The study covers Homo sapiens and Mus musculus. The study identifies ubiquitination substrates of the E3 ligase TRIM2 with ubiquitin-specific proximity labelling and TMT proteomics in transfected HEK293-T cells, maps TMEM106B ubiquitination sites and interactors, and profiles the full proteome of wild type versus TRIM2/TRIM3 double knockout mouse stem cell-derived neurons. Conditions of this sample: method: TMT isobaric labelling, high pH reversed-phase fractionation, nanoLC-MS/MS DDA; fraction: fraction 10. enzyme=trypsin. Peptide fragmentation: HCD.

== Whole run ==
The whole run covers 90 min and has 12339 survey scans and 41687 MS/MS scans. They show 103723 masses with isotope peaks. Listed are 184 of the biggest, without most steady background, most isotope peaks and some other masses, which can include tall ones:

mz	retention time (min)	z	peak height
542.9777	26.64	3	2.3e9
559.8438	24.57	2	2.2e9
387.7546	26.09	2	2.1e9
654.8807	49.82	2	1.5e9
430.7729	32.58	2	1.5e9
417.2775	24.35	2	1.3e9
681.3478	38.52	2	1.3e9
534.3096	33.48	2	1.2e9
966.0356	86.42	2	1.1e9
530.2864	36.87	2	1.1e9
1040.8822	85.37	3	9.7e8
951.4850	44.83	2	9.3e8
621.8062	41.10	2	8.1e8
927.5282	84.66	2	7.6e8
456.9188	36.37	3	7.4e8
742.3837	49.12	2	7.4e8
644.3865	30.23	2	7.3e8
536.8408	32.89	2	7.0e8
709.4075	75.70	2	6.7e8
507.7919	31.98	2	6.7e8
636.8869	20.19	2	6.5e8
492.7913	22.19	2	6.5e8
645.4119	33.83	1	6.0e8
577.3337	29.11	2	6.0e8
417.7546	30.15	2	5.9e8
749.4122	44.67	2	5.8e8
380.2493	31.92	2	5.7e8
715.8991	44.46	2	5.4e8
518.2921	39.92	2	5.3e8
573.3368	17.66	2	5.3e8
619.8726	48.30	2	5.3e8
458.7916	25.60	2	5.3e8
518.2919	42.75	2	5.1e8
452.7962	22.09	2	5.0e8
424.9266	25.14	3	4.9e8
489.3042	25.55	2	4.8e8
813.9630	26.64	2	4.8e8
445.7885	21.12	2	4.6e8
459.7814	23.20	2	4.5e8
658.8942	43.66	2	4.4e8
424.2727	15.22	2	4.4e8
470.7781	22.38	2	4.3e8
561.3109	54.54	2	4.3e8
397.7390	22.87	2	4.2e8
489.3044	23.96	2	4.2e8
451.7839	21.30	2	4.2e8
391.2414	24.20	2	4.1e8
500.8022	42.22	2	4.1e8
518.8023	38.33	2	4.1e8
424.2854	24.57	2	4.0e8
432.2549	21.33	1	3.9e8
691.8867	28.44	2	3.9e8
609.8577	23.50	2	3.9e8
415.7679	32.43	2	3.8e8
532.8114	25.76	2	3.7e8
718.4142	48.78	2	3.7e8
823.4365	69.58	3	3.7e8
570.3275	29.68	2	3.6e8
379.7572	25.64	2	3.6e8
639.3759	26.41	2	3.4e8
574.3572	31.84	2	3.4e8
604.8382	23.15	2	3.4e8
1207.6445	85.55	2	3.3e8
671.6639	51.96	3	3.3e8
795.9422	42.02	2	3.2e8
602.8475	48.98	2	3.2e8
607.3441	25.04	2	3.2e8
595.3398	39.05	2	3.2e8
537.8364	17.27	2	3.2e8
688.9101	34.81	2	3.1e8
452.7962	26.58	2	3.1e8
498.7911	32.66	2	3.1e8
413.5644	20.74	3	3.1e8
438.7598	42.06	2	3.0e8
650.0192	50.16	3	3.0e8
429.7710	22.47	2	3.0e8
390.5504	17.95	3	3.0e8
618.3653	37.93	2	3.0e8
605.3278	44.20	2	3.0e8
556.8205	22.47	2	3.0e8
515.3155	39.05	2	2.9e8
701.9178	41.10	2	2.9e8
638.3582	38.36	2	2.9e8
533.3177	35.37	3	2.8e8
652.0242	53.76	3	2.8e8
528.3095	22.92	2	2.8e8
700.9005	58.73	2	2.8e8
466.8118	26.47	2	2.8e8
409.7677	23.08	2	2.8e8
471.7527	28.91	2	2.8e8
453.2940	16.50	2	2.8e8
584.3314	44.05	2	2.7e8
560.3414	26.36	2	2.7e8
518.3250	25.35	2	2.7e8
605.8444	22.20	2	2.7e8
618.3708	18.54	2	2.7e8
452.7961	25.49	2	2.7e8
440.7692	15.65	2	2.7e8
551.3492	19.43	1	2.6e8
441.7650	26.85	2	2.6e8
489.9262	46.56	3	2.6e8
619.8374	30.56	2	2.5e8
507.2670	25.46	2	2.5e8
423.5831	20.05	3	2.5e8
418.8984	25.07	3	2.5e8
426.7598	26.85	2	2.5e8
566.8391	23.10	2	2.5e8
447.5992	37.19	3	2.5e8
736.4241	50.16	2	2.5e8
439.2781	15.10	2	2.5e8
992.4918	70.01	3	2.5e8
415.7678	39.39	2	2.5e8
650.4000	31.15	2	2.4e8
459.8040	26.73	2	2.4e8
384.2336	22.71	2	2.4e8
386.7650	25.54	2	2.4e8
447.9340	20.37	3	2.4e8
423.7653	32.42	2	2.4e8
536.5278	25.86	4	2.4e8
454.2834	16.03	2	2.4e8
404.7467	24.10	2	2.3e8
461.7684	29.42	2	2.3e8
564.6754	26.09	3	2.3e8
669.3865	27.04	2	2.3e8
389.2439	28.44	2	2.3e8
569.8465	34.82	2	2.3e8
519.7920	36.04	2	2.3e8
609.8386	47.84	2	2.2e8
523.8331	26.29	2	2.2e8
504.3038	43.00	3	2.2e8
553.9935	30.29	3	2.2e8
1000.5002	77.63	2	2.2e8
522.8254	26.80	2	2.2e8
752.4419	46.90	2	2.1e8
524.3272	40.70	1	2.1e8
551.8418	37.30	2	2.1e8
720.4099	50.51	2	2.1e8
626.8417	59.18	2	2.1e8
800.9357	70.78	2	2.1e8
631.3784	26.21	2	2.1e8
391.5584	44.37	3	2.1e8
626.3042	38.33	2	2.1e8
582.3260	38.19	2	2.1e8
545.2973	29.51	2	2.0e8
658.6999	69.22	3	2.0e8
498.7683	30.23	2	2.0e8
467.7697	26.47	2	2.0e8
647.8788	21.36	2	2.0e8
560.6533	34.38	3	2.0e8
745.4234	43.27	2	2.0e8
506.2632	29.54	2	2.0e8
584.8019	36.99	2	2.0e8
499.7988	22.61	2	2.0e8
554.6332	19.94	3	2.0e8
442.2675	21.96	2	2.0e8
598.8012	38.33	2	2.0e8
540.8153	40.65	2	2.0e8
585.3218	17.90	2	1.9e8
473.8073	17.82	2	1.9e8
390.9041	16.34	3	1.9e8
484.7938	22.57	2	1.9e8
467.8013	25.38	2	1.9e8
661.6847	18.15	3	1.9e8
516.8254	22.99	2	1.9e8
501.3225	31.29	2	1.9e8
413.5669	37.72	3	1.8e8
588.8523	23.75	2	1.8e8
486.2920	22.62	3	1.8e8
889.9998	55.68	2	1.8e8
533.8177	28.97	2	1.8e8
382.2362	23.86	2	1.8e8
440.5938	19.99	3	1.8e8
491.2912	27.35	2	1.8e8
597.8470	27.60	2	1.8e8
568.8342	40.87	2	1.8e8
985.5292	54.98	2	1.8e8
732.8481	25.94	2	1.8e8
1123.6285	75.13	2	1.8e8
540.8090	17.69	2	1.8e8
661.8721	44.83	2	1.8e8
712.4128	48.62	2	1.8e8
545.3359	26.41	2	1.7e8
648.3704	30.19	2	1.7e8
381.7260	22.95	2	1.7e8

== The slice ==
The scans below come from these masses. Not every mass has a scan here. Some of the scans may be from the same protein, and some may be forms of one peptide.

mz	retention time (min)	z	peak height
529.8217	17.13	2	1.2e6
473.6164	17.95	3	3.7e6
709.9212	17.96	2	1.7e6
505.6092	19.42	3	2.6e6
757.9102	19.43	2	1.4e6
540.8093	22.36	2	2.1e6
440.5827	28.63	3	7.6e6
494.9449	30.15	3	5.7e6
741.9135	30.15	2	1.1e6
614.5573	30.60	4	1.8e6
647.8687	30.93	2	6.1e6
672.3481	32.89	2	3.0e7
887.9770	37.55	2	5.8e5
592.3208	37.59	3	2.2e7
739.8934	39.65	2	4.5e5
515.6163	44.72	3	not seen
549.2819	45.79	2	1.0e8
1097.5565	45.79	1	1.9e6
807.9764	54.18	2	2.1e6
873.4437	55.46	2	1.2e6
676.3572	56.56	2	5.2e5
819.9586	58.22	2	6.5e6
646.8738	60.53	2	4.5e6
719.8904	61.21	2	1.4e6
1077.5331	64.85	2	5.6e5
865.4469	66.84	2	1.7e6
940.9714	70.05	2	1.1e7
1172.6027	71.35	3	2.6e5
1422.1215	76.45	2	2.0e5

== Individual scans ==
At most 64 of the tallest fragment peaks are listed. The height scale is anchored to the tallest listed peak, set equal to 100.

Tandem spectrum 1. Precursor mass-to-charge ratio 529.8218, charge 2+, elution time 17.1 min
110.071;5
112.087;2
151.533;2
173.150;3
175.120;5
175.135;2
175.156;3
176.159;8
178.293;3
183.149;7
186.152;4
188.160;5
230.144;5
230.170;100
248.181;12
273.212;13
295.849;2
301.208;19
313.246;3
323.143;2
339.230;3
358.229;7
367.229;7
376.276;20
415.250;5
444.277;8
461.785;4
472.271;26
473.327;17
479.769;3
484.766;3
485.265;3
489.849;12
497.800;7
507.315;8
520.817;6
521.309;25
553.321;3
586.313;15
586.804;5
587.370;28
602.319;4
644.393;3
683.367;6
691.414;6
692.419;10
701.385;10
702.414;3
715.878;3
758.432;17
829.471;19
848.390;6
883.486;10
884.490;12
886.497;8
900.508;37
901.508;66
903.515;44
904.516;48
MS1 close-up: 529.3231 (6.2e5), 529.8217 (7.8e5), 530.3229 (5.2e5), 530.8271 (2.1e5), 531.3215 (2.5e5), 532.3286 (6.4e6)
Proposed peptides: no peptide assigned

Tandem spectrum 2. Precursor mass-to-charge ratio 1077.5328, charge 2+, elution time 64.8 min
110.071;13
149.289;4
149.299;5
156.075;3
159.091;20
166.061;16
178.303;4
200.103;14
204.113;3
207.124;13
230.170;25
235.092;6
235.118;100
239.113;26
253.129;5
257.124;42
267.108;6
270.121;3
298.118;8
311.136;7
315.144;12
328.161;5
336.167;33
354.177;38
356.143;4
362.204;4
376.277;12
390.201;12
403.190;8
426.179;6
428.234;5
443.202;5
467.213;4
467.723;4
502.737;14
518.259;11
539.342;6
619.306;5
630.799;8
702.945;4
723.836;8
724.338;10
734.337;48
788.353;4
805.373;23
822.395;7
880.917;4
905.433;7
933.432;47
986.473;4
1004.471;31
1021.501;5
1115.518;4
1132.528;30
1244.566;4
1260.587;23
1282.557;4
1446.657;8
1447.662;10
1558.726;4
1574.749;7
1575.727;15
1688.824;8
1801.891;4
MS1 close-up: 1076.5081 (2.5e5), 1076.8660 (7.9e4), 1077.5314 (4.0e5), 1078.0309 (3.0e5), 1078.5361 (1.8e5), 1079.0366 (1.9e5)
Proposed peptides:
1) [TMT6plex]-C[Carbamidomethyl]QTDAQAQQWQLLPHT [0.99]
Peak annotations: 257.12 -> y2, 354.18 -> y3, 390.20 -> b1, 518.26 -> b2, 619.31 -> b3, 734.34 -> b4, 805.37 -> b5, 933.43 -> b6, 1004.47 -> b7, 1132.53 -> b8, 1260.59 -> b9, 1446.66 -> b10, 239.11 -> y2-H2O, 336.17 -> y3-H2O, 788.35 -> b5-NH3, 362.20 -> a1, 905.43 -> a6, 200.10 -> internal-AQ, 207.12 -> internal-PH-CO, 235.12 -> internal-PH, 315.14 -> internal-QW, 328.16 -> internal-QAQ, 443.20 -> internal-QQW, 110.07 -> imm. H, 159.09 -> imm. W, 230.17 -> tag ion, 1447.66 -> b10 iso1

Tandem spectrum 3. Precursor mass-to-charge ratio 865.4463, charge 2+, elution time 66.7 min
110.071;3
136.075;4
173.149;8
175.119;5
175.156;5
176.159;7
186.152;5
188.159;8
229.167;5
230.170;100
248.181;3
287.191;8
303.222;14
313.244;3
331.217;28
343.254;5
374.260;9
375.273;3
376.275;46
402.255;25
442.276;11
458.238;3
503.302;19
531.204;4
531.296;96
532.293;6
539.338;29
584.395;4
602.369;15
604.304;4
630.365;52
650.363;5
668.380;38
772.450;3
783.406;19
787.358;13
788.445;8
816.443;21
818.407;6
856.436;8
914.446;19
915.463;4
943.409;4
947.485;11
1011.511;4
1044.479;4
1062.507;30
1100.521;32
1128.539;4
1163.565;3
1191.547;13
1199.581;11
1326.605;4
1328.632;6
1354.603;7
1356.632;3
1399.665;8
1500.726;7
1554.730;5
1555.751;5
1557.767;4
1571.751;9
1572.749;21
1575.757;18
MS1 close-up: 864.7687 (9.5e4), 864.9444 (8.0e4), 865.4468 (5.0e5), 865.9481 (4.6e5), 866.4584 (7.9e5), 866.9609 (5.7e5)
Proposed peptides:
1) [TMT6plex]-TAEVWMDEYK[TMT6plex] [0.99]
Peak annotations: 376.28 -> y1, 539.34 -> y2, 668.38 -> y3, 783.41 -> y4, 914.45 -> y5, 1100.52 -> y6, 1199.58 -> y7, 1328.63 -> y8, 1399.67 -> y9, 331.22 -> b1, 402.26 -> b2, 531.30 -> b3, 630.37 -> b4, 816.44 -> b5, 947.49 -> b6, 1062.51 -> b7, 1191.55 -> b8, 1354.60 -> b9, 650.36 -> y3-H2O, 303.22 -> a1, 374.26 -> a2, 503.30 -> a3, 602.37 -> a4, 788.45 -> a5, 856.44 -> precursor-H2O++, 136.08 -> imm. Y, 230.17 -> tag ion

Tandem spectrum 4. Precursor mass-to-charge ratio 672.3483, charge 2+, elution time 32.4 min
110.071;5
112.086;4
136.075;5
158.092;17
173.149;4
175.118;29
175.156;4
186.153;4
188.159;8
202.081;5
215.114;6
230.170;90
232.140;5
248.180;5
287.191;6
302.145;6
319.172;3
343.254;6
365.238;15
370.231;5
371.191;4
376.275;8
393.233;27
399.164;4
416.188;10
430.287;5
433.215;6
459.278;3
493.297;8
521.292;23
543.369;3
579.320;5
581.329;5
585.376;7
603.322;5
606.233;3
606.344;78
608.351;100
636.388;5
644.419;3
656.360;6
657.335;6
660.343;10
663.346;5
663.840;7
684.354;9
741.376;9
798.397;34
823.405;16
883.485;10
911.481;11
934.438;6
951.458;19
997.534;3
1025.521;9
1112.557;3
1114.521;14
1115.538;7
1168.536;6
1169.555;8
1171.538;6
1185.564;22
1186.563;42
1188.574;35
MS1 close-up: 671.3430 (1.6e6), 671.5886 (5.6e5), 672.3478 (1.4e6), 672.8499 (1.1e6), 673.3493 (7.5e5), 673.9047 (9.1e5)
Proposed peptides:
1) [TMT6plex]-YQYGGLNSGR [0.99]
Peak annotations: 175.12 -> y1, 232.14 -> y2, 319.17 -> y3, 433.22 -> y4, 603.32 -> y6, 660.34 -> y7, 823.41 -> y8, 951.46 -> y9, 393.23 -> b1, 521.29 -> b2, 684.35 -> b3, 741.38 -> b4, 798.40 -> b5, 911.48 -> b6, 1025.52 -> b7, 1112.56 -> b8, 158.09 -> y1-NH3, 215.11 -> y2-NH3, 302.15 -> y3-NH3, 416.19 -> y4-NH3, 934.44 -> y9-NH3, 365.24 -> a1, 493.30 -> a2, 656.36 -> a3, 883.49 -> a6, 997.53 -> a7, 663.35 -> precursor-H2O++, 663.84 -> precursor-NH3++, 112.09 -> imm. R-NH3, 136.08 -> imm. Y, 230.17 -> tag ion

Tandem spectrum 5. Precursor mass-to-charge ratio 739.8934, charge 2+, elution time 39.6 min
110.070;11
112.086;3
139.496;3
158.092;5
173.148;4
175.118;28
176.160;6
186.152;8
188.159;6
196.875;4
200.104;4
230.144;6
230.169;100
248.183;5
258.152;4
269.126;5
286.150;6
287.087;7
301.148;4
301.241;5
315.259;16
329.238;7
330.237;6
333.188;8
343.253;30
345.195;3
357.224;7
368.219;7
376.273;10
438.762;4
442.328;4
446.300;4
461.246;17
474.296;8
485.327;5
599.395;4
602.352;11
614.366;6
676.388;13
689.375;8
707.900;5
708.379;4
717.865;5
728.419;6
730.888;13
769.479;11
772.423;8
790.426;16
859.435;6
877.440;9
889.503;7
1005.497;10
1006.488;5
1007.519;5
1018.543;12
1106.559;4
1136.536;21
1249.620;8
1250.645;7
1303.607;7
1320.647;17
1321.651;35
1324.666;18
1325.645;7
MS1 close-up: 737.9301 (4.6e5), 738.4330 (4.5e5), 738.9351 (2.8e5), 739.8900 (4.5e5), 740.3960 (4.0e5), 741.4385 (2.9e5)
Proposed peptides:
1) [TMT6plex]-LMQSTVESAQR [0.99]
Peak annotations: 175.12 -> y1, 461.25 -> y4, 877.44 -> y8, 1005.50 -> y9, 1136.54 -> y10, 343.25 -> b1, 474.30 -> b2, 602.35 -> b3, 689.38 -> b4, 790.43 -> b5, 889.50 -> b6, 1018.54 -> b7, 158.09 -> y1-NH3, 286.15 -> y2-NH3, 859.44 -> y8-H2O, 772.42 -> b5-H2O, 315.26 -> a1, 446.30 -> a2, 730.89 -> precursor-H2O++, 112.09 -> imm. R-NH3, 230.17 -> tag ion

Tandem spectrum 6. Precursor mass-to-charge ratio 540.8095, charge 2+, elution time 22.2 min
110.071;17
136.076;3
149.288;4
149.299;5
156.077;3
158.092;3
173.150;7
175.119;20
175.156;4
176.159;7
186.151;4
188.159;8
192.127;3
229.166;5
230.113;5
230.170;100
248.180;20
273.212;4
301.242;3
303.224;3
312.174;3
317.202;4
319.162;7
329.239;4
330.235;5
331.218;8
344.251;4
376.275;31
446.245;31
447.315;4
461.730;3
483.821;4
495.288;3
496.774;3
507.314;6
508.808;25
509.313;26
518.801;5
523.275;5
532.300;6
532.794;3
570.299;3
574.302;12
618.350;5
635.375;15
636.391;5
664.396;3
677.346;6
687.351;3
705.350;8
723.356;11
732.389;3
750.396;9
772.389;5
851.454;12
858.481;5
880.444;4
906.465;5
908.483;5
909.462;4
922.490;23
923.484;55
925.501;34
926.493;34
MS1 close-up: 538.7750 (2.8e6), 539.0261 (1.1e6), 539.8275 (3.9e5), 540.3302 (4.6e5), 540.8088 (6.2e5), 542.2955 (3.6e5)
Proposed peptides: no reliable match

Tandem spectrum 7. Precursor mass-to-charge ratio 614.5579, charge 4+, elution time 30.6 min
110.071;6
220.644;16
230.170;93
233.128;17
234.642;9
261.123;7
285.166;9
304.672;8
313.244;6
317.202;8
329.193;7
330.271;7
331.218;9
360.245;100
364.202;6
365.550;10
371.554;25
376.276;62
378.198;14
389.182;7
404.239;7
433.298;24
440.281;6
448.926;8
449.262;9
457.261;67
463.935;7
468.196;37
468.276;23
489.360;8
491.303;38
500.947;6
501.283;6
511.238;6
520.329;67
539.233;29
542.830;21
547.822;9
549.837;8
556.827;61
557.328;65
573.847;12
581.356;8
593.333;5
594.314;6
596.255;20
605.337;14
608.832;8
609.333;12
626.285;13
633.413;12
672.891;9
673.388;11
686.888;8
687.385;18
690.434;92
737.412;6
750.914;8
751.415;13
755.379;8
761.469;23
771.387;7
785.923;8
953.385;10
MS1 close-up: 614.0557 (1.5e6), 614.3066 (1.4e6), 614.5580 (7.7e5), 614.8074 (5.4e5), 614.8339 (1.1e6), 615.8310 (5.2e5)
Proposed peptides:
1) [TMT6plex]-THTGEK[TMT6plex]PYEC[Carbamidomethyl]NSC[Carbamidomethyl]GK[TMT6plex] [0.75]
2) [TMT6plex]-THTGEK[TMT6plex]PYSC[Carbamidomethyl]NEC[Carbamidomethyl]GK[TMT6plex] [0.10]
3) other [0.15]
Peak annotations (best match): 376.28 -> y1, 433.30 -> y2, 593.33 -> y3, 331.22 -> b1, 468.28 -> b2, 234.64 -> b2++, 285.17 -> b3++, 378.20 -> b5++, 556.83 -> b6++, 371.55 -> b6+++, 686.89 -> b8++, 304.67 -> b4-H2O++, 547.82 -> b6-H2O++, 440.28 -> a2, 110.07 -> imm. H, 230.17 -> tag ion, 557.33 -> b6++ iso1

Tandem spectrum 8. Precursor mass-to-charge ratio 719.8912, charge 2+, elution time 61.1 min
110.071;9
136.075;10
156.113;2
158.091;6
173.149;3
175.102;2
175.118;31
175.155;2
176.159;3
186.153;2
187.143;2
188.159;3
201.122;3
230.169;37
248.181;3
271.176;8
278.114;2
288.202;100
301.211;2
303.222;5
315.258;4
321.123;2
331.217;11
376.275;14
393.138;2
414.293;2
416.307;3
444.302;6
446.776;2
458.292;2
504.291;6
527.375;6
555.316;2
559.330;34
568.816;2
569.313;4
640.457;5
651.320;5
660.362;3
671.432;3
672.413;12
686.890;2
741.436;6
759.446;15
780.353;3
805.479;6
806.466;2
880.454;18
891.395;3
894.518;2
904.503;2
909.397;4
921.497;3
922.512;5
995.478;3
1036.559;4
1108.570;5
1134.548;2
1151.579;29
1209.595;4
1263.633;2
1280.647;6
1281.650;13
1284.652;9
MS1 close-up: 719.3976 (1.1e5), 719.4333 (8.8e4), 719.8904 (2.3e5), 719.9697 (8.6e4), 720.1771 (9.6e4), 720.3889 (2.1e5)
Proposed peptides:
1) [TMT6plex]-TLDLSYNDIR [0.99]
Peak annotations: 175.12 -> y1, 288.20 -> y2, 880.45 -> y7, 995.48 -> y8, 1108.57 -> y9, 331.22 -> b1, 444.30 -> b2, 559.33 -> b3, 672.41 -> b4, 759.45 -> b5, 922.51 -> b6, 1036.56 -> b7, 1151.58 -> b8, 158.09 -> y1-NH3, 271.18 -> y2-NH3, 741.44 -> b5-H2O, 904.50 -> b6-H2O, 1134.55 -> b8-NH3, 303.22 -> a1, 416.31 -> a2, 894.52 -> a6, 201.12 -> internal-LS, 278.11 -> internal-YN, 393.14 -> internal-YND, 136.08 -> imm. Y, 230.17 -> tag ion

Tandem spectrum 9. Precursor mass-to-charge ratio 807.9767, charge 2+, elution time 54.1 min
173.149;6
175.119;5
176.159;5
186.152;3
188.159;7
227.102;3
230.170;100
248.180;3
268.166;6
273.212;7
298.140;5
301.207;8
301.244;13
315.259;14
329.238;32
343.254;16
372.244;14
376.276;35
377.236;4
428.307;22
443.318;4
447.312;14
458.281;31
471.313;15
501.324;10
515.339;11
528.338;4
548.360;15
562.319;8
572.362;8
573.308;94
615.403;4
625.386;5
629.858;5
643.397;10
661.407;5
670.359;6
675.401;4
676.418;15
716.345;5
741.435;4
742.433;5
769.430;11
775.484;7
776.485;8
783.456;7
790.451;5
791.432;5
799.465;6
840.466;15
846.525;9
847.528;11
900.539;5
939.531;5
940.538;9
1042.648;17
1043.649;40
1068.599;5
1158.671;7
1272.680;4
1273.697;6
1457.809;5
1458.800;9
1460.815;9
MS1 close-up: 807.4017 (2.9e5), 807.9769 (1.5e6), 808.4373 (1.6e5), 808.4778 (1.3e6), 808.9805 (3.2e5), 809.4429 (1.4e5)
Proposed peptides:
1) [TMT6plex]-LDDPVAVQTAK[TMT6plex] [0.99]
Peak annotations: 376.28 -> y1, 447.31 -> y2, 548.36 -> y3, 676.42 -> y4, 775.48 -> y5, 846.53 -> y6, 1042.65 -> y8, 343.25 -> b1, 458.28 -> b2, 573.31 -> b3, 670.36 -> b4, 769.43 -> b5, 840.47 -> b6, 939.53 -> b7, 315.26 -> a1, 741.44 -> a5, 799.47 -> precursor-NH3++, 268.17 -> internal-PVA, 230.17 -> tag ion

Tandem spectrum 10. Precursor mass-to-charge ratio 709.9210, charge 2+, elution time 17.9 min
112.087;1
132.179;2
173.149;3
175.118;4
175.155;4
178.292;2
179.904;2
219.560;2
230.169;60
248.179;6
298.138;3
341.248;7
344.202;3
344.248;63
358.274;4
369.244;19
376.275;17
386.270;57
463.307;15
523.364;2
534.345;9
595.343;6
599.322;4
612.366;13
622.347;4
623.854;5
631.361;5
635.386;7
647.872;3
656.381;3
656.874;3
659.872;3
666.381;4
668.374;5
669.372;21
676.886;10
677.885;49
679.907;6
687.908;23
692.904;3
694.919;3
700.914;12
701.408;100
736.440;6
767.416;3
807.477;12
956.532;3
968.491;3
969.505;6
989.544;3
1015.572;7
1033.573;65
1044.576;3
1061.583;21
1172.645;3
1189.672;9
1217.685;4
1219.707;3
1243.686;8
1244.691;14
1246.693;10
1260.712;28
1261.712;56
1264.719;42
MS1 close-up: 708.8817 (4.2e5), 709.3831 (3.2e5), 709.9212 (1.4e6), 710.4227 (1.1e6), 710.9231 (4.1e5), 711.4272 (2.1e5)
Proposed peptides:
1) [TMT6plex]-RPEATTASK[TMT6plex] [0.99]
Peak annotations: 376.28 -> y1, 463.31 -> y2, 534.35 -> y3, 635.39 -> y4, 736.44 -> y5, 807.48 -> y6, 1033.57 -> y8, 386.27 -> b1, 612.37 -> b3, 956.53 -> b7, 595.34 -> b3-NH3, 666.38 -> b4-NH3, 767.42 -> b5-NH3, 358.27 -> a1, 700.91 -> precursor-H2O++, 701.41 -> precursor-NH3++, 298.14 -> internal-PEA, 112.09 -> imm. R-NH3, 230.17 -> tag ion

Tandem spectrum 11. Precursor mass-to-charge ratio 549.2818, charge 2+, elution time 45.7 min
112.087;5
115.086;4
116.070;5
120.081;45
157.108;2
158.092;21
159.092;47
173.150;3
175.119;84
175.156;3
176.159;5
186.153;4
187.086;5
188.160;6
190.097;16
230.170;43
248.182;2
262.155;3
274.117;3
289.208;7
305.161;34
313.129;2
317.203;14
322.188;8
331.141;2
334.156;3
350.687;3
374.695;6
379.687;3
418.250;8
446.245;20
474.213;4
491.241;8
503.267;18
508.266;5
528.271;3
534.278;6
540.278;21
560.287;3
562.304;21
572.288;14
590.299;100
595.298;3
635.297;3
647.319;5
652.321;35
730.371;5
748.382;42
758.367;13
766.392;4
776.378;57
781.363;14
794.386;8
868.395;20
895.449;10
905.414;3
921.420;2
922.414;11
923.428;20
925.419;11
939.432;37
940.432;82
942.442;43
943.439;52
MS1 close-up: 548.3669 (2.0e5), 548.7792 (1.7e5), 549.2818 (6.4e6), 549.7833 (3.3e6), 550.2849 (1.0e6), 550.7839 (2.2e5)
Proposed peptides:
1) [TMT6plex]-SEGSWFR [0.99]
Peak annotations: 175.12 -> y1, 322.19 -> y2, 508.27 -> y3, 595.30 -> y4, 652.32 -> y5, 781.36 -> y6, 317.20 -> b1, 446.25 -> b2, 503.27 -> b3, 590.30 -> b4, 776.38 -> b5, 157.11 -> y1-H2O, 158.09 -> y1-NH3, 305.16 -> y2-NH3, 491.24 -> y3-NH3, 635.30 -> y5-NH3, 572.29 -> b4-H2O, 758.37 -> b5-H2O, 289.21 -> a1, 418.25 -> a2, 562.30 -> a4, 748.38 -> a5, 540.28 -> precursor-H2O++, 274.12 -> internal-SW, 313.13 -> internal-GSW-H2O, 331.14 -> internal-GSW, 334.16 -> internal-WF, 112.09 -> imm. R-NH3, 120.08 -> imm. F, 159.09 -> imm. W, 230.17 -> tag ion

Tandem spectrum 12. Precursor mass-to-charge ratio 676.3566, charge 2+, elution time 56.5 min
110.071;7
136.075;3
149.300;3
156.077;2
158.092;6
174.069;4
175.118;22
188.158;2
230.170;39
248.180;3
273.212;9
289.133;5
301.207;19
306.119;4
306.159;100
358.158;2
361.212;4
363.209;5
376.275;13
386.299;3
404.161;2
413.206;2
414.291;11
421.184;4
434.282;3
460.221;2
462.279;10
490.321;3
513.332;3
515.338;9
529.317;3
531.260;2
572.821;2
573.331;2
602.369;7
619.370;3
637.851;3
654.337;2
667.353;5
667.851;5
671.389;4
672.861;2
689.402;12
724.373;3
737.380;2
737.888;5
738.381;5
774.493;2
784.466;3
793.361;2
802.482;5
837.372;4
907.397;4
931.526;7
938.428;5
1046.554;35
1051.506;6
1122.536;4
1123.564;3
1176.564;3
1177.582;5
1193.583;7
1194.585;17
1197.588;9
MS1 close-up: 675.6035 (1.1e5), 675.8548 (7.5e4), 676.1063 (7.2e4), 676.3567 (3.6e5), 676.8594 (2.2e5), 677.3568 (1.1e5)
Proposed peptides:
1) [TMT6plex]-ALTSSLEDMR [0.99]
Peak annotations: 175.12 -> y1, 306.16 -> y2, 421.18 -> y3, 837.37 -> y7, 938.43 -> y8, 1051.51 -> y9, 301.21 -> b1, 414.29 -> b2, 515.34 -> b3, 602.37 -> b4, 689.40 -> b5, 802.48 -> b6, 931.53 -> b7, 1046.55 -> b8, 1177.58 -> b9, 158.09 -> y1-NH3, 289.13 -> y2-NH3, 404.16 -> y3-NH3, 671.39 -> b5-H2O, 784.47 -> b6-H2O, 273.21 -> a1, 386.30 -> a2, 774.49 -> a6, 667.35 -> precursor-H2O++, 358.16 -> internal-LED, 230.17 -> tag ion, 667.85 -> precursor-H2O++ iso1

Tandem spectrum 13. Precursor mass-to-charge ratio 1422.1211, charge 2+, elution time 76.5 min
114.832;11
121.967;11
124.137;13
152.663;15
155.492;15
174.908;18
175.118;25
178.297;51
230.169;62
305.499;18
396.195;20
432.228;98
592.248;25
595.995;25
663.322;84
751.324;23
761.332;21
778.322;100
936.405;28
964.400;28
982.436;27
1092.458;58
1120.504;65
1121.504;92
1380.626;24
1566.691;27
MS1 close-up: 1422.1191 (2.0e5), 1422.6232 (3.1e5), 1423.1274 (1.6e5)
Proposed peptides:
1) [TMT6plex]-SDC[Carbamidomethyl]GEWQWSVC[Carbamidomethyl]VPTSGDC[Carbamidomethyl]GLGTR [0.90]
Peak annotations: 175.12 -> y1, 663.32 -> y6, 1120.50 -> y11, 432.23 -> b2, 778.32 -> b5, 964.40 -> b6, 1092.46 -> b7, 936.41 -> a6, 230.17 -> tag ion

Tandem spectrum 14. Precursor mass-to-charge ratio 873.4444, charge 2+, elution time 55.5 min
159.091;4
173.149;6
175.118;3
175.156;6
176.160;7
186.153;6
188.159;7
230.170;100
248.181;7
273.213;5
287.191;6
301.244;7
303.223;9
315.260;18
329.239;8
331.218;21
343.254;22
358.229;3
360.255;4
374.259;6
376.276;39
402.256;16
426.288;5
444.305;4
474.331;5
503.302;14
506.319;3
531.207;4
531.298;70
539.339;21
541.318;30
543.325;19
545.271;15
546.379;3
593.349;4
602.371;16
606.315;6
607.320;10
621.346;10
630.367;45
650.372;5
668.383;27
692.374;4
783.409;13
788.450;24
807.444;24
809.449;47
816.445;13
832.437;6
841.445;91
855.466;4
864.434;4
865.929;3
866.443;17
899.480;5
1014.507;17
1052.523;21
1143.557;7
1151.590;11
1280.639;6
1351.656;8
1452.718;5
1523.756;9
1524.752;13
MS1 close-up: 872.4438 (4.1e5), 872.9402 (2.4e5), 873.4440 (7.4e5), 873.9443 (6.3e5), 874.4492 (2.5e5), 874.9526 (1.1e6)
Compared with scan 3, this peptide measures about 16.00 Da heavier. Recurring here: scan 3's b2, b3, b4, b5, y1, y2, y3 and y4.
Proposed peptides:
1) [TMT6plex]-TAEVWM[Oxidation]DEYK[TMT6plex] [0.99]
Peak annotations: 376.28 -> y1, 539.34 -> y2, 668.38 -> y3, 783.41 -> y4, 331.22 -> b1, 402.26 -> b2, 531.30 -> b3, 630.37 -> b4, 816.45 -> b5, 650.37 -> y3-H2O, 866.44 -> y5-CH4SO, 1052.52 -> y6-CH4SO, 1151.59 -> y7-CH4SO, 1280.64 -> y8-CH4SO, 899.48 -> b6-CH4SO, 1014.51 -> b7-CH4SO, 1143.56 -> b8-CH4SO, 303.22 -> a1, 374.26 -> a2, 503.30 -> a3, 602.37 -> a4, 788.45 -> a5, 841.45 -> precursor-CH4SO++, 864.43 -> precursor-H2O++, 159.09 -> imm. W, 230.17 -> tag ion

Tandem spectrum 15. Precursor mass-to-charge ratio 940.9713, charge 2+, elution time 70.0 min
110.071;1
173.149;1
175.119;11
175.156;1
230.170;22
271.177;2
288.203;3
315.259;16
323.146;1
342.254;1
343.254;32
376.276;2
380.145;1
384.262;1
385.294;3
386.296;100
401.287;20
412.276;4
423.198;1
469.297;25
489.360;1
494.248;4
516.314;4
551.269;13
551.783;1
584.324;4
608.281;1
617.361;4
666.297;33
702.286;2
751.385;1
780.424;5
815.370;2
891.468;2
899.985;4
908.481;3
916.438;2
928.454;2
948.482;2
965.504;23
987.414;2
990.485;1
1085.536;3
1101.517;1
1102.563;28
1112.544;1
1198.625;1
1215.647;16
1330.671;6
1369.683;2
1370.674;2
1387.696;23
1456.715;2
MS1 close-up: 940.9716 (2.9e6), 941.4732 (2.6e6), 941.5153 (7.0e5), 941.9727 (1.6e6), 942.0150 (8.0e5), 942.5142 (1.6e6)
Proposed peptides:
1) [TMT6plex]-IC[Trioxidation]GDIHGQYTDLLR [0.90]
Peak annotations: 175.12 -> y1, 288.20 -> y2, 401.29 -> y3, 516.31 -> y4, 617.36 -> y5, 780.42 -> y6, 908.48 -> y7, 965.50 -> y8, 1102.56 -> y9, 551.78 -> y9++, 1215.65 -> y10, 1330.67 -> y11, 1387.70 -> y12, 343.25 -> b1, 494.25 -> b2, 551.27 -> b3, 666.30 -> b4, 916.44 -> b6, 1101.52 -> b8, 271.18 -> y2-NH3, 384.26 -> y3-NH3, 948.48 -> y8-NH3, 1085.54 -> y9-NH3, 1198.63 -> y10-NH3, 1369.68 -> y12-H2O, 1370.67 -> y12-NH3, 315.26 -> a1, 323.15 -> internal-HGQ, 380.15 -> internal-YTD, 423.20 -> internal-GDIH, 110.07 -> imm. H, 230.17 -> tag ion

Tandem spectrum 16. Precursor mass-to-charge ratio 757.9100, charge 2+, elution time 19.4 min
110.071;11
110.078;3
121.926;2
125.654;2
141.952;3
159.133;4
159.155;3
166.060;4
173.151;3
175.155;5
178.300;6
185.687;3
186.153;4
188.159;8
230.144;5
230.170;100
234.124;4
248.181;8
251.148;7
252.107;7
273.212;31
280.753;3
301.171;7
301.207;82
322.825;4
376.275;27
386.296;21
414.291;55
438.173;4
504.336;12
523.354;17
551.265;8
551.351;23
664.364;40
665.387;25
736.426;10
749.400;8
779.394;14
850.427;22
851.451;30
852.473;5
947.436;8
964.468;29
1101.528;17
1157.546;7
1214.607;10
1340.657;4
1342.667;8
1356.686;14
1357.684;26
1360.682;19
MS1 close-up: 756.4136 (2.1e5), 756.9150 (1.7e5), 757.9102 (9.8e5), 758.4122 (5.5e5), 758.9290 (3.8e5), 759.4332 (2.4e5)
Proposed peptides:
1) [TMT6plex]-ALHNADC[Carbamidomethyl]QK[TMT6plex] [0.99]
Peak annotations: 376.28 -> y1, 504.34 -> y2, 664.36 -> y3, 779.39 -> y4, 850.43 -> y5, 964.47 -> y6, 1101.53 -> y7, 551.27 -> y7++, 1214.61 -> y8, 301.21 -> b1, 414.29 -> b2, 551.35 -> b3, 665.39 -> b4, 736.43 -> b5, 851.45 -> b6, 947.44 -> y6-NH3, 273.21 -> a1, 386.30 -> a2, 523.35 -> a3, 749.40 -> precursor-NH3++, 251.15 -> internal-LH, 252.11 -> internal-HN, 438.17 -> internal-HNAD, 110.07 -> imm. H, 230.17 -> tag ion

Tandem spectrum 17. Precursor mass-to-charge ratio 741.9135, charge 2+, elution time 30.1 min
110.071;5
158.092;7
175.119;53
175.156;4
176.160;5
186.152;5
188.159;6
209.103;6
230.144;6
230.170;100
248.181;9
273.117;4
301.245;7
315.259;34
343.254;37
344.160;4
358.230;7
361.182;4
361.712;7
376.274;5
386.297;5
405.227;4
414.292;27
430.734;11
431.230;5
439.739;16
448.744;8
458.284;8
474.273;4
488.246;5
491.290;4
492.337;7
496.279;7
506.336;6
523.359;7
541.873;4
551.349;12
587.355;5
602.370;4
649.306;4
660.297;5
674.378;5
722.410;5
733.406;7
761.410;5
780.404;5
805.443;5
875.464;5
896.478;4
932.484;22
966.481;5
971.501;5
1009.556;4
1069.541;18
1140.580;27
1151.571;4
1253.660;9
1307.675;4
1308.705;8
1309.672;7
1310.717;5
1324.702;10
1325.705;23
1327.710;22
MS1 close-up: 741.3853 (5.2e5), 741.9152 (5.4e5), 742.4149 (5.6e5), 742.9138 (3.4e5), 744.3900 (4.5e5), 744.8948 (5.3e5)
Proposed peptides:
1) [TMT6plex]-IAHGNSSIIADR [0.99]
Peak annotations: 175.12 -> y1, 361.18 -> y3, 474.27 -> y4, 587.36 -> y5, 674.38 -> y6, 761.41 -> y7, 875.46 -> y8, 932.48 -> y9, 1069.54 -> y10, 1140.58 -> y11, 343.25 -> b1, 414.29 -> b2, 551.35 -> b3, 722.41 -> b5, 405.23 -> b6++, 896.48 -> b7, 448.74 -> b7++, 1009.56 -> b8, 1308.71 -> b11, 158.09 -> y1-NH3, 273.12 -> y2-NH3, 344.16 -> y3-NH3, 439.74 -> b7-H2O++, 496.28 -> b8-H2O++, 315.26 -> a1, 386.30 -> a2, 523.36 -> a3, 733.41 -> precursor-NH3++, 209.10 -> internal-AH, 110.07 -> imm. H, 230.17 -> tag ion

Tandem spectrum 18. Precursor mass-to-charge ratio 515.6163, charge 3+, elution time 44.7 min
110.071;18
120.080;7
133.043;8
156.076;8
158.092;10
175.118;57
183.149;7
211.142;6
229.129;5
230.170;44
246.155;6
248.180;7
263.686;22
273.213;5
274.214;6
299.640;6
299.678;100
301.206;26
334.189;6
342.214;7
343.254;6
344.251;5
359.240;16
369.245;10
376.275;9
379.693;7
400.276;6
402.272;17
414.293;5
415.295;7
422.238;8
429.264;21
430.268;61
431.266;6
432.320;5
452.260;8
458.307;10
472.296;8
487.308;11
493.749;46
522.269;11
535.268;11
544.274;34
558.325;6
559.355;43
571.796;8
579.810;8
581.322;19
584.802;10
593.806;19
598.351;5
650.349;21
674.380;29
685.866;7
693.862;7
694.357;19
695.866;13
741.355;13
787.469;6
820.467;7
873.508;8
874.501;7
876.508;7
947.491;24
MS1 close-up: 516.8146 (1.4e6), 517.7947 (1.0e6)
Proposed peptides:
1) [TMT6plex]-RPDC[Carbamidomethyl]LDTVLAR [0.99]
Peak annotations: 175.12 -> y1, 246.16 -> y2, 359.24 -> y3, 458.31 -> y4, 559.36 -> y5, 674.38 -> y6, 787.47 -> y7, 947.49 -> y8, 598.35 -> b3, 299.68 -> b3++, 379.69 -> b4++, 493.75 -> b6++, 544.27 -> b7++, 593.81 -> b8++, 650.35 -> b9++, 685.87 -> b10++, 158.09 -> y1-NH3, 229.13 -> y2-NH3, 342.21 -> y3-NH3, 581.32 -> b3-NH3, 741.36 -> b4-NH3, 535.27 -> b7-H2O++, 584.80 -> b8-H2O++, 133.04 -> imm. C(cam), 230.17 -> tag ion

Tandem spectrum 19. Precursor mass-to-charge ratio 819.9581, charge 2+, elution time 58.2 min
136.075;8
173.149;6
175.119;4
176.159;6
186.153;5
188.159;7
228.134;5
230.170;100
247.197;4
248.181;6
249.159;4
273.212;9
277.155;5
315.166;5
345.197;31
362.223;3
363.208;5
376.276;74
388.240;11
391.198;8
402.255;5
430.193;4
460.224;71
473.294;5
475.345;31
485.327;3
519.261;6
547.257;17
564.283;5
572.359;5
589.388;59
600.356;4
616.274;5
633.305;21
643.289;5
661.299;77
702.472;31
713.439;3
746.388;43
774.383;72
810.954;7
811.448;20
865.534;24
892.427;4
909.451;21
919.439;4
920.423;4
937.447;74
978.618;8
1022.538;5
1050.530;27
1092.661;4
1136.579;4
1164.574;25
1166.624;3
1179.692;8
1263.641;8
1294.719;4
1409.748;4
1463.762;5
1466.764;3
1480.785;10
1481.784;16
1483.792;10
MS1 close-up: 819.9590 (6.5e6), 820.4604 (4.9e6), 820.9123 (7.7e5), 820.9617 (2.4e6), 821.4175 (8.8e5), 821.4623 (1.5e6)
Proposed peptides:
1) [TMT6plex]-DDSNLYINVK[TMT6plex] [0.99]
Peak annotations: 376.28 -> y1, 475.35 -> y2, 589.39 -> y3, 702.47 -> y4, 865.53 -> y5, 978.62 -> y6, 1092.66 -> y7, 1179.69 -> y8, 1294.72 -> y9, 345.20 -> b1, 460.22 -> b2, 547.26 -> b3, 661.30 -> b4, 774.38 -> b5, 937.45 -> b6, 1050.53 -> b7, 1164.57 -> b8, 1263.64 -> b9, 572.36 -> y3-NH3, 643.29 -> b4-H2O, 919.44 -> b6-H2O, 920.42 -> b6-NH3, 519.26 -> a3, 633.31 -> a4, 746.39 -> a5, 909.45 -> a6, 1022.54 -> a7, 1136.58 -> a8, 810.95 -> precursor-H2O++, 811.45 -> precursor-NH3++, 228.13 -> internal-NL, 249.16 -> internal-LY-CO, 277.16 -> internal-LY, 315.17 -> internal-SNL, 391.20 -> internal-NLY, 430.19 -> internal-DSNL, 136.08 -> imm. Y, 230.17 -> tag ion

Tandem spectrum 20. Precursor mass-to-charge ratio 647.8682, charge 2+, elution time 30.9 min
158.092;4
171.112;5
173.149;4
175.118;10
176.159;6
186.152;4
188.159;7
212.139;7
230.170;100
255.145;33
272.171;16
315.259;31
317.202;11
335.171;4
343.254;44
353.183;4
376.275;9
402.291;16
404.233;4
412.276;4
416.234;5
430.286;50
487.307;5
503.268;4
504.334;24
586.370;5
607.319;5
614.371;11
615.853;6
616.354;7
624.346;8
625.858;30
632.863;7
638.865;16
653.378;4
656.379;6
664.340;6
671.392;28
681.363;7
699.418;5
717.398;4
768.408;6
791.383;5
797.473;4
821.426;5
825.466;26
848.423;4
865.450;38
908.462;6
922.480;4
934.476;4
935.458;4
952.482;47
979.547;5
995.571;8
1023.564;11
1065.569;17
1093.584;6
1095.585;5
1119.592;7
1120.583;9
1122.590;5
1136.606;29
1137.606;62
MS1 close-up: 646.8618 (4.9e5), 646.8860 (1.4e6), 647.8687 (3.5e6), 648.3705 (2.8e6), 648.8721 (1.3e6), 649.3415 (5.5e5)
Proposed peptides:
1) [TMT6plex]-LSPSGPGPTPR [0.99]
Peak annotations: 175.12 -> y1, 272.17 -> y2, 624.35 -> y6, 681.36 -> y7, 865.45 -> y9, 952.48 -> y10, 343.25 -> b1, 430.29 -> b2, 614.37 -> b4, 671.39 -> b5, 825.47 -> b7, 1023.56 -> b9, 158.09 -> y1-NH3, 255.15 -> y2-NH3, 607.32 -> y6-NH3, 664.34 -> y7-NH3, 848.42 -> y9-NH3, 934.48 -> y10-H2O, 935.46 -> y10-NH3, 412.28 -> b2-H2O, 653.38 -> b5-H2O, 315.26 -> a1, 402.29 -> a2, 797.47 -> a7, 995.57 -> a9, 638.87 -> precursor-H2O++, 353.18 -> internal-PGPT, 230.17 -> tag ion

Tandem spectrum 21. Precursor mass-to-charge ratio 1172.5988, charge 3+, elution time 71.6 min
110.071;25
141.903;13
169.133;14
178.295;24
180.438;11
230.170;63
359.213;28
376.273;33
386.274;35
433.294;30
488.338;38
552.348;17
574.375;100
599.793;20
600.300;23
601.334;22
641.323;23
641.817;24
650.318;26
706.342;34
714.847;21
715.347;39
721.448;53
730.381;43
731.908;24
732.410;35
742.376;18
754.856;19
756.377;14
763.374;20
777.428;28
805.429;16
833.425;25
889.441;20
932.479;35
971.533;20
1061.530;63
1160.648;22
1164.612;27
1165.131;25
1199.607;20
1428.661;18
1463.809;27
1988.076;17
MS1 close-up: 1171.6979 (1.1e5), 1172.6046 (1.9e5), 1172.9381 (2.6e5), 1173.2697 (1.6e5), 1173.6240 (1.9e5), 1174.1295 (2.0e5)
Proposed peptides:
1) [TMT6plex]-GTETSQVEHTEPVAQTEPPEGTFLFPTK[TMT6plex] [0.90]
Peak annotations: 376.27 -> y1, 574.38 -> y3, 721.45 -> y4, 731.91 -> y11++, 833.43 -> b6, 932.48 -> b7, 1061.53 -> b8, 599.79 -> b9++, 650.32 -> b10++, 1428.66 -> b11, 714.85 -> b11++, 763.37 -> b12++, 641.32 -> b10-H2O++, 641.82 -> b10-NH3++, 706.34 -> b11-NH3++, 754.86 -> b12-NH3++, 110.07 -> imm. H, 230.17 -> tag ion, 600.30 -> b9++ iso1, 732.41 -> y11++ iso1

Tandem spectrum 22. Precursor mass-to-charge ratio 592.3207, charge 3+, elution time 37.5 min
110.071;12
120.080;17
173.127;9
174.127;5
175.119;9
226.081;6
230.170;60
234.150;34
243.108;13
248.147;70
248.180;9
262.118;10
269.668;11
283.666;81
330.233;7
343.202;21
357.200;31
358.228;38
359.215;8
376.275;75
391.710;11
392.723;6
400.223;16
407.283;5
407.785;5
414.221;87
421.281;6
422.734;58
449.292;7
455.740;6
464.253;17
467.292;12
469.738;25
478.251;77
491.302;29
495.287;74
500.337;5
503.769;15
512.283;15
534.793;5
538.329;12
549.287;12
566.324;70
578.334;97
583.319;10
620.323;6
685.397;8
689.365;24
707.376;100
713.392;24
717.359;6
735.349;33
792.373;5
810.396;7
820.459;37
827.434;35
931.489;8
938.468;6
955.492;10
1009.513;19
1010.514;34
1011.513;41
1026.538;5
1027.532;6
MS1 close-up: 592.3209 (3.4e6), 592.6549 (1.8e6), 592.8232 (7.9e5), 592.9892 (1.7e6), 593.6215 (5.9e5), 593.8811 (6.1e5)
Proposed peptides:
1) [TMT6plex]-QHAFNQLESDK[TMT6plex] [0.99]
Peak annotations: 376.28 -> y1, 491.30 -> y2, 578.33 -> y3, 707.38 -> y4, 820.46 -> y5, 358.23 -> b1, 495.29 -> b2, 248.15 -> b2++, 566.32 -> b3, 283.67 -> b3++, 713.39 -> b4, 357.20 -> b4++, 827.43 -> b5, 414.22 -> b5++, 955.49 -> b6, 478.25 -> b6++, 534.79 -> b7++, 689.37 -> y4-H2O, 931.49 -> y6-NH3, 938.47 -> b6-NH3, 469.74 -> b6-NH3++, 330.23 -> a1, 467.29 -> a2, 538.33 -> a3, 685.40 -> a4, 243.11 -> internal-NQ, 262.12 -> internal-FN, 110.07 -> imm. H, 120.08 -> imm. F, 230.17 -> tag ion

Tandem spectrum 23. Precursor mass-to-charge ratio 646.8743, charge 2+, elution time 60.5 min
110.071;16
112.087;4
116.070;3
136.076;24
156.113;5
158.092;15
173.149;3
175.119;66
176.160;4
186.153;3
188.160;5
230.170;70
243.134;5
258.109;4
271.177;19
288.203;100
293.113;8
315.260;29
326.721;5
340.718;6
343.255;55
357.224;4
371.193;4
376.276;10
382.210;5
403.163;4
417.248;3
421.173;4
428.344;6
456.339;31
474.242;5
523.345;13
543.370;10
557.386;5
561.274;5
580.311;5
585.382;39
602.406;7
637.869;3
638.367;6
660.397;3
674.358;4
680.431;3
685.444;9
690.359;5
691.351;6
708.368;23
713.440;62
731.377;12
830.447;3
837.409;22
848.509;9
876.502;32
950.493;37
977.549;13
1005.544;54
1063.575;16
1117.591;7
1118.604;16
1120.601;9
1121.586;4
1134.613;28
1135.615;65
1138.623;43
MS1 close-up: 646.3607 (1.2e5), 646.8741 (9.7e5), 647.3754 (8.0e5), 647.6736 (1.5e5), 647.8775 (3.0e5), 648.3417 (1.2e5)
Proposed peptides:
1) [TMT6plex]-LIEQYELR [0.99]
Peak annotations: 175.12 -> y1, 288.20 -> y2, 417.25 -> y3, 580.31 -> y4, 708.37 -> y5, 837.41 -> y6, 950.49 -> y7, 343.26 -> b1, 456.34 -> b2, 585.38 -> b3, 713.44 -> b4, 876.50 -> b5, 1005.54 -> b6, 158.09 -> y1-NH3, 271.18 -> y2-NH3, 690.36 -> y5-H2O, 315.26 -> a1, 428.34 -> a2, 557.39 -> a3, 685.44 -> a4, 848.51 -> a5, 977.55 -> a6, 637.87 -> precursor-H2O++, 638.37 -> precursor-NH3++, 243.13 -> internal-IE, 258.11 -> internal-EQ, 293.11 -> internal-YE, 371.19 -> internal-IEQ, 403.16 -> internal-EQY-H2O, 421.17 -> internal-EQY, 112.09 -> imm. R-NH3, 136.08 -> imm. Y, 230.17 -> tag ion

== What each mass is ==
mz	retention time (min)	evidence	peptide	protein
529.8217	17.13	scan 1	unknown	-
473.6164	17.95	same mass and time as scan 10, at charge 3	[TMT6plex]-RPEATTASK[TMT6plex]	Txlna
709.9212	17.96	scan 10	[TMT6plex]-RPEATTASK[TMT6plex]	Txlna
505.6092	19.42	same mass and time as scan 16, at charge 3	[TMT6plex]-ALHNADC[Carbamidomethyl]QK[TMT6plex]	Ptn
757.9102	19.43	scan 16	[TMT6plex]-ALHNADC[Carbamidomethyl]QK[TMT6plex]	Ptn
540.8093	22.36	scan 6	unknown	-
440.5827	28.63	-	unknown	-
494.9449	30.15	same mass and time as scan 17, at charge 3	[TMT6plex]-IAHGNSSIIADR	Mthfd1
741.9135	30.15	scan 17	[TMT6plex]-IAHGNSSIIADR	Mthfd1
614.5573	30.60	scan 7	[TMT6plex]-THTGEK[TMT6plex]PYEC[Carbamidomethyl]NSC[Carbamidomethyl]GK[TMT6plex] (uncertain)	-
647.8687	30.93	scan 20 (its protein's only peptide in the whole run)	[TMT6plex]-LSPSGPGPTPR	Klhdc4 (rests on one peptide)
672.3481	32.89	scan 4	[TMT6plex]-YQYGGLNSGR	Ppp1cb
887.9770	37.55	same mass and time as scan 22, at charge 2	[TMT6plex]-QHAFNQLESDK[TMT6plex]	Galnt16
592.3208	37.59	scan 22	[TMT6plex]-QHAFNQLESDK[TMT6plex]	Galnt16
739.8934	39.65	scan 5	[TMT6plex]-LMQSTVESAQR	Mthfd1
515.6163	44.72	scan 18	[TMT6plex]-RPDC[Carbamidomethyl]LDTVLAR	Vps18
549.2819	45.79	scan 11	[TMT6plex]-SEGSWFR	Nipsnap1
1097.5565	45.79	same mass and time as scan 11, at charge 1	[TMT6plex]-SEGSWFR	Nipsnap1
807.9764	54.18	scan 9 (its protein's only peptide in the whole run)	[TMT6plex]-LDDPVAVQTAK[TMT6plex]	Vrk2 (rests on one peptide)
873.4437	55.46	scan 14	[TMT6plex]-TAEVWM[Oxidation]DEYK[TMT6plex]	Galnt16 (or a close relative)
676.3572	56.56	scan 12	[TMT6plex]-ALTSSLEDMR	Mthfd1
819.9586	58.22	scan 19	[TMT6plex]-DDSNLYINVK[TMT6plex]	Mthfd1
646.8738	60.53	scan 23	[TMT6plex]-LIEQYELR	Txlna
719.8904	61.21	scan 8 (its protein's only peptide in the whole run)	[TMT6plex]-TLDLSYNDIR	Lgr4 (rests on one peptide)
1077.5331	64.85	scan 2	[TMT6plex]-C[Carbamidomethyl]QTDAQAQQWQLLPHT	Galnt16
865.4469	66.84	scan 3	[TMT6plex]-TAEVWMDEYK[TMT6plex]	Galnt16 (or a close relative)
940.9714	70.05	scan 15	[TMT6plex]-IC[Trioxidation]GDIHGQYTDLLR	Ppp1cb
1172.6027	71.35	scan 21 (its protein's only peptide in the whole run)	[TMT6plex]-GTETSQVEHTEPVAQTEPPEGTFLFPTK[TMT6plex]	Polr1g (rests on one peptide)
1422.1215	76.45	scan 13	[TMT6plex]-SDC[Carbamidomethyl]GEWQWSVC[Carbamidomethyl]VPTSGDC[Carbamidomethyl]GLGTR	Ptn

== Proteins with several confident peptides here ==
- Scans 2, 3, 14 and 22: 3 peptides of Polypeptide N-acetylgalactosaminyltransferase 16 (Galnt16, Q9JJ61). These scans cover residues 88-98, 370-379 and 543-558 of its 558 residues. 1 of the peptides could also come from a close relative.
- Scans 4 and 15: 2 peptides of Serine/threonine-protein phosphatase PP1-beta catalytic subunit (Ppp1cb, P62141). These scans cover residues 60-73 and 304-313 of its 327 residues.
- Scans 5, 12, 17 and 19: 4 peptides of C-1-tetrahydrofolate synthase, cytoplasmic (Mthfd1, Q922D8). These scans cover residues 47-56, 283-293, 574-583 and 642-653 of its 935 residues.
- Scans 10 and 23: 2 peptides of Alpha-taxilin (Txlna, Q6PAM1). These scans cover residues 312-319 and 501-509 of its 554 residues.
- Scans 13 and 16: 2 peptides of Pleiotrophin (Ptn, P63089). These scans cover residues 45-67 and 125-133 of its 168 residues.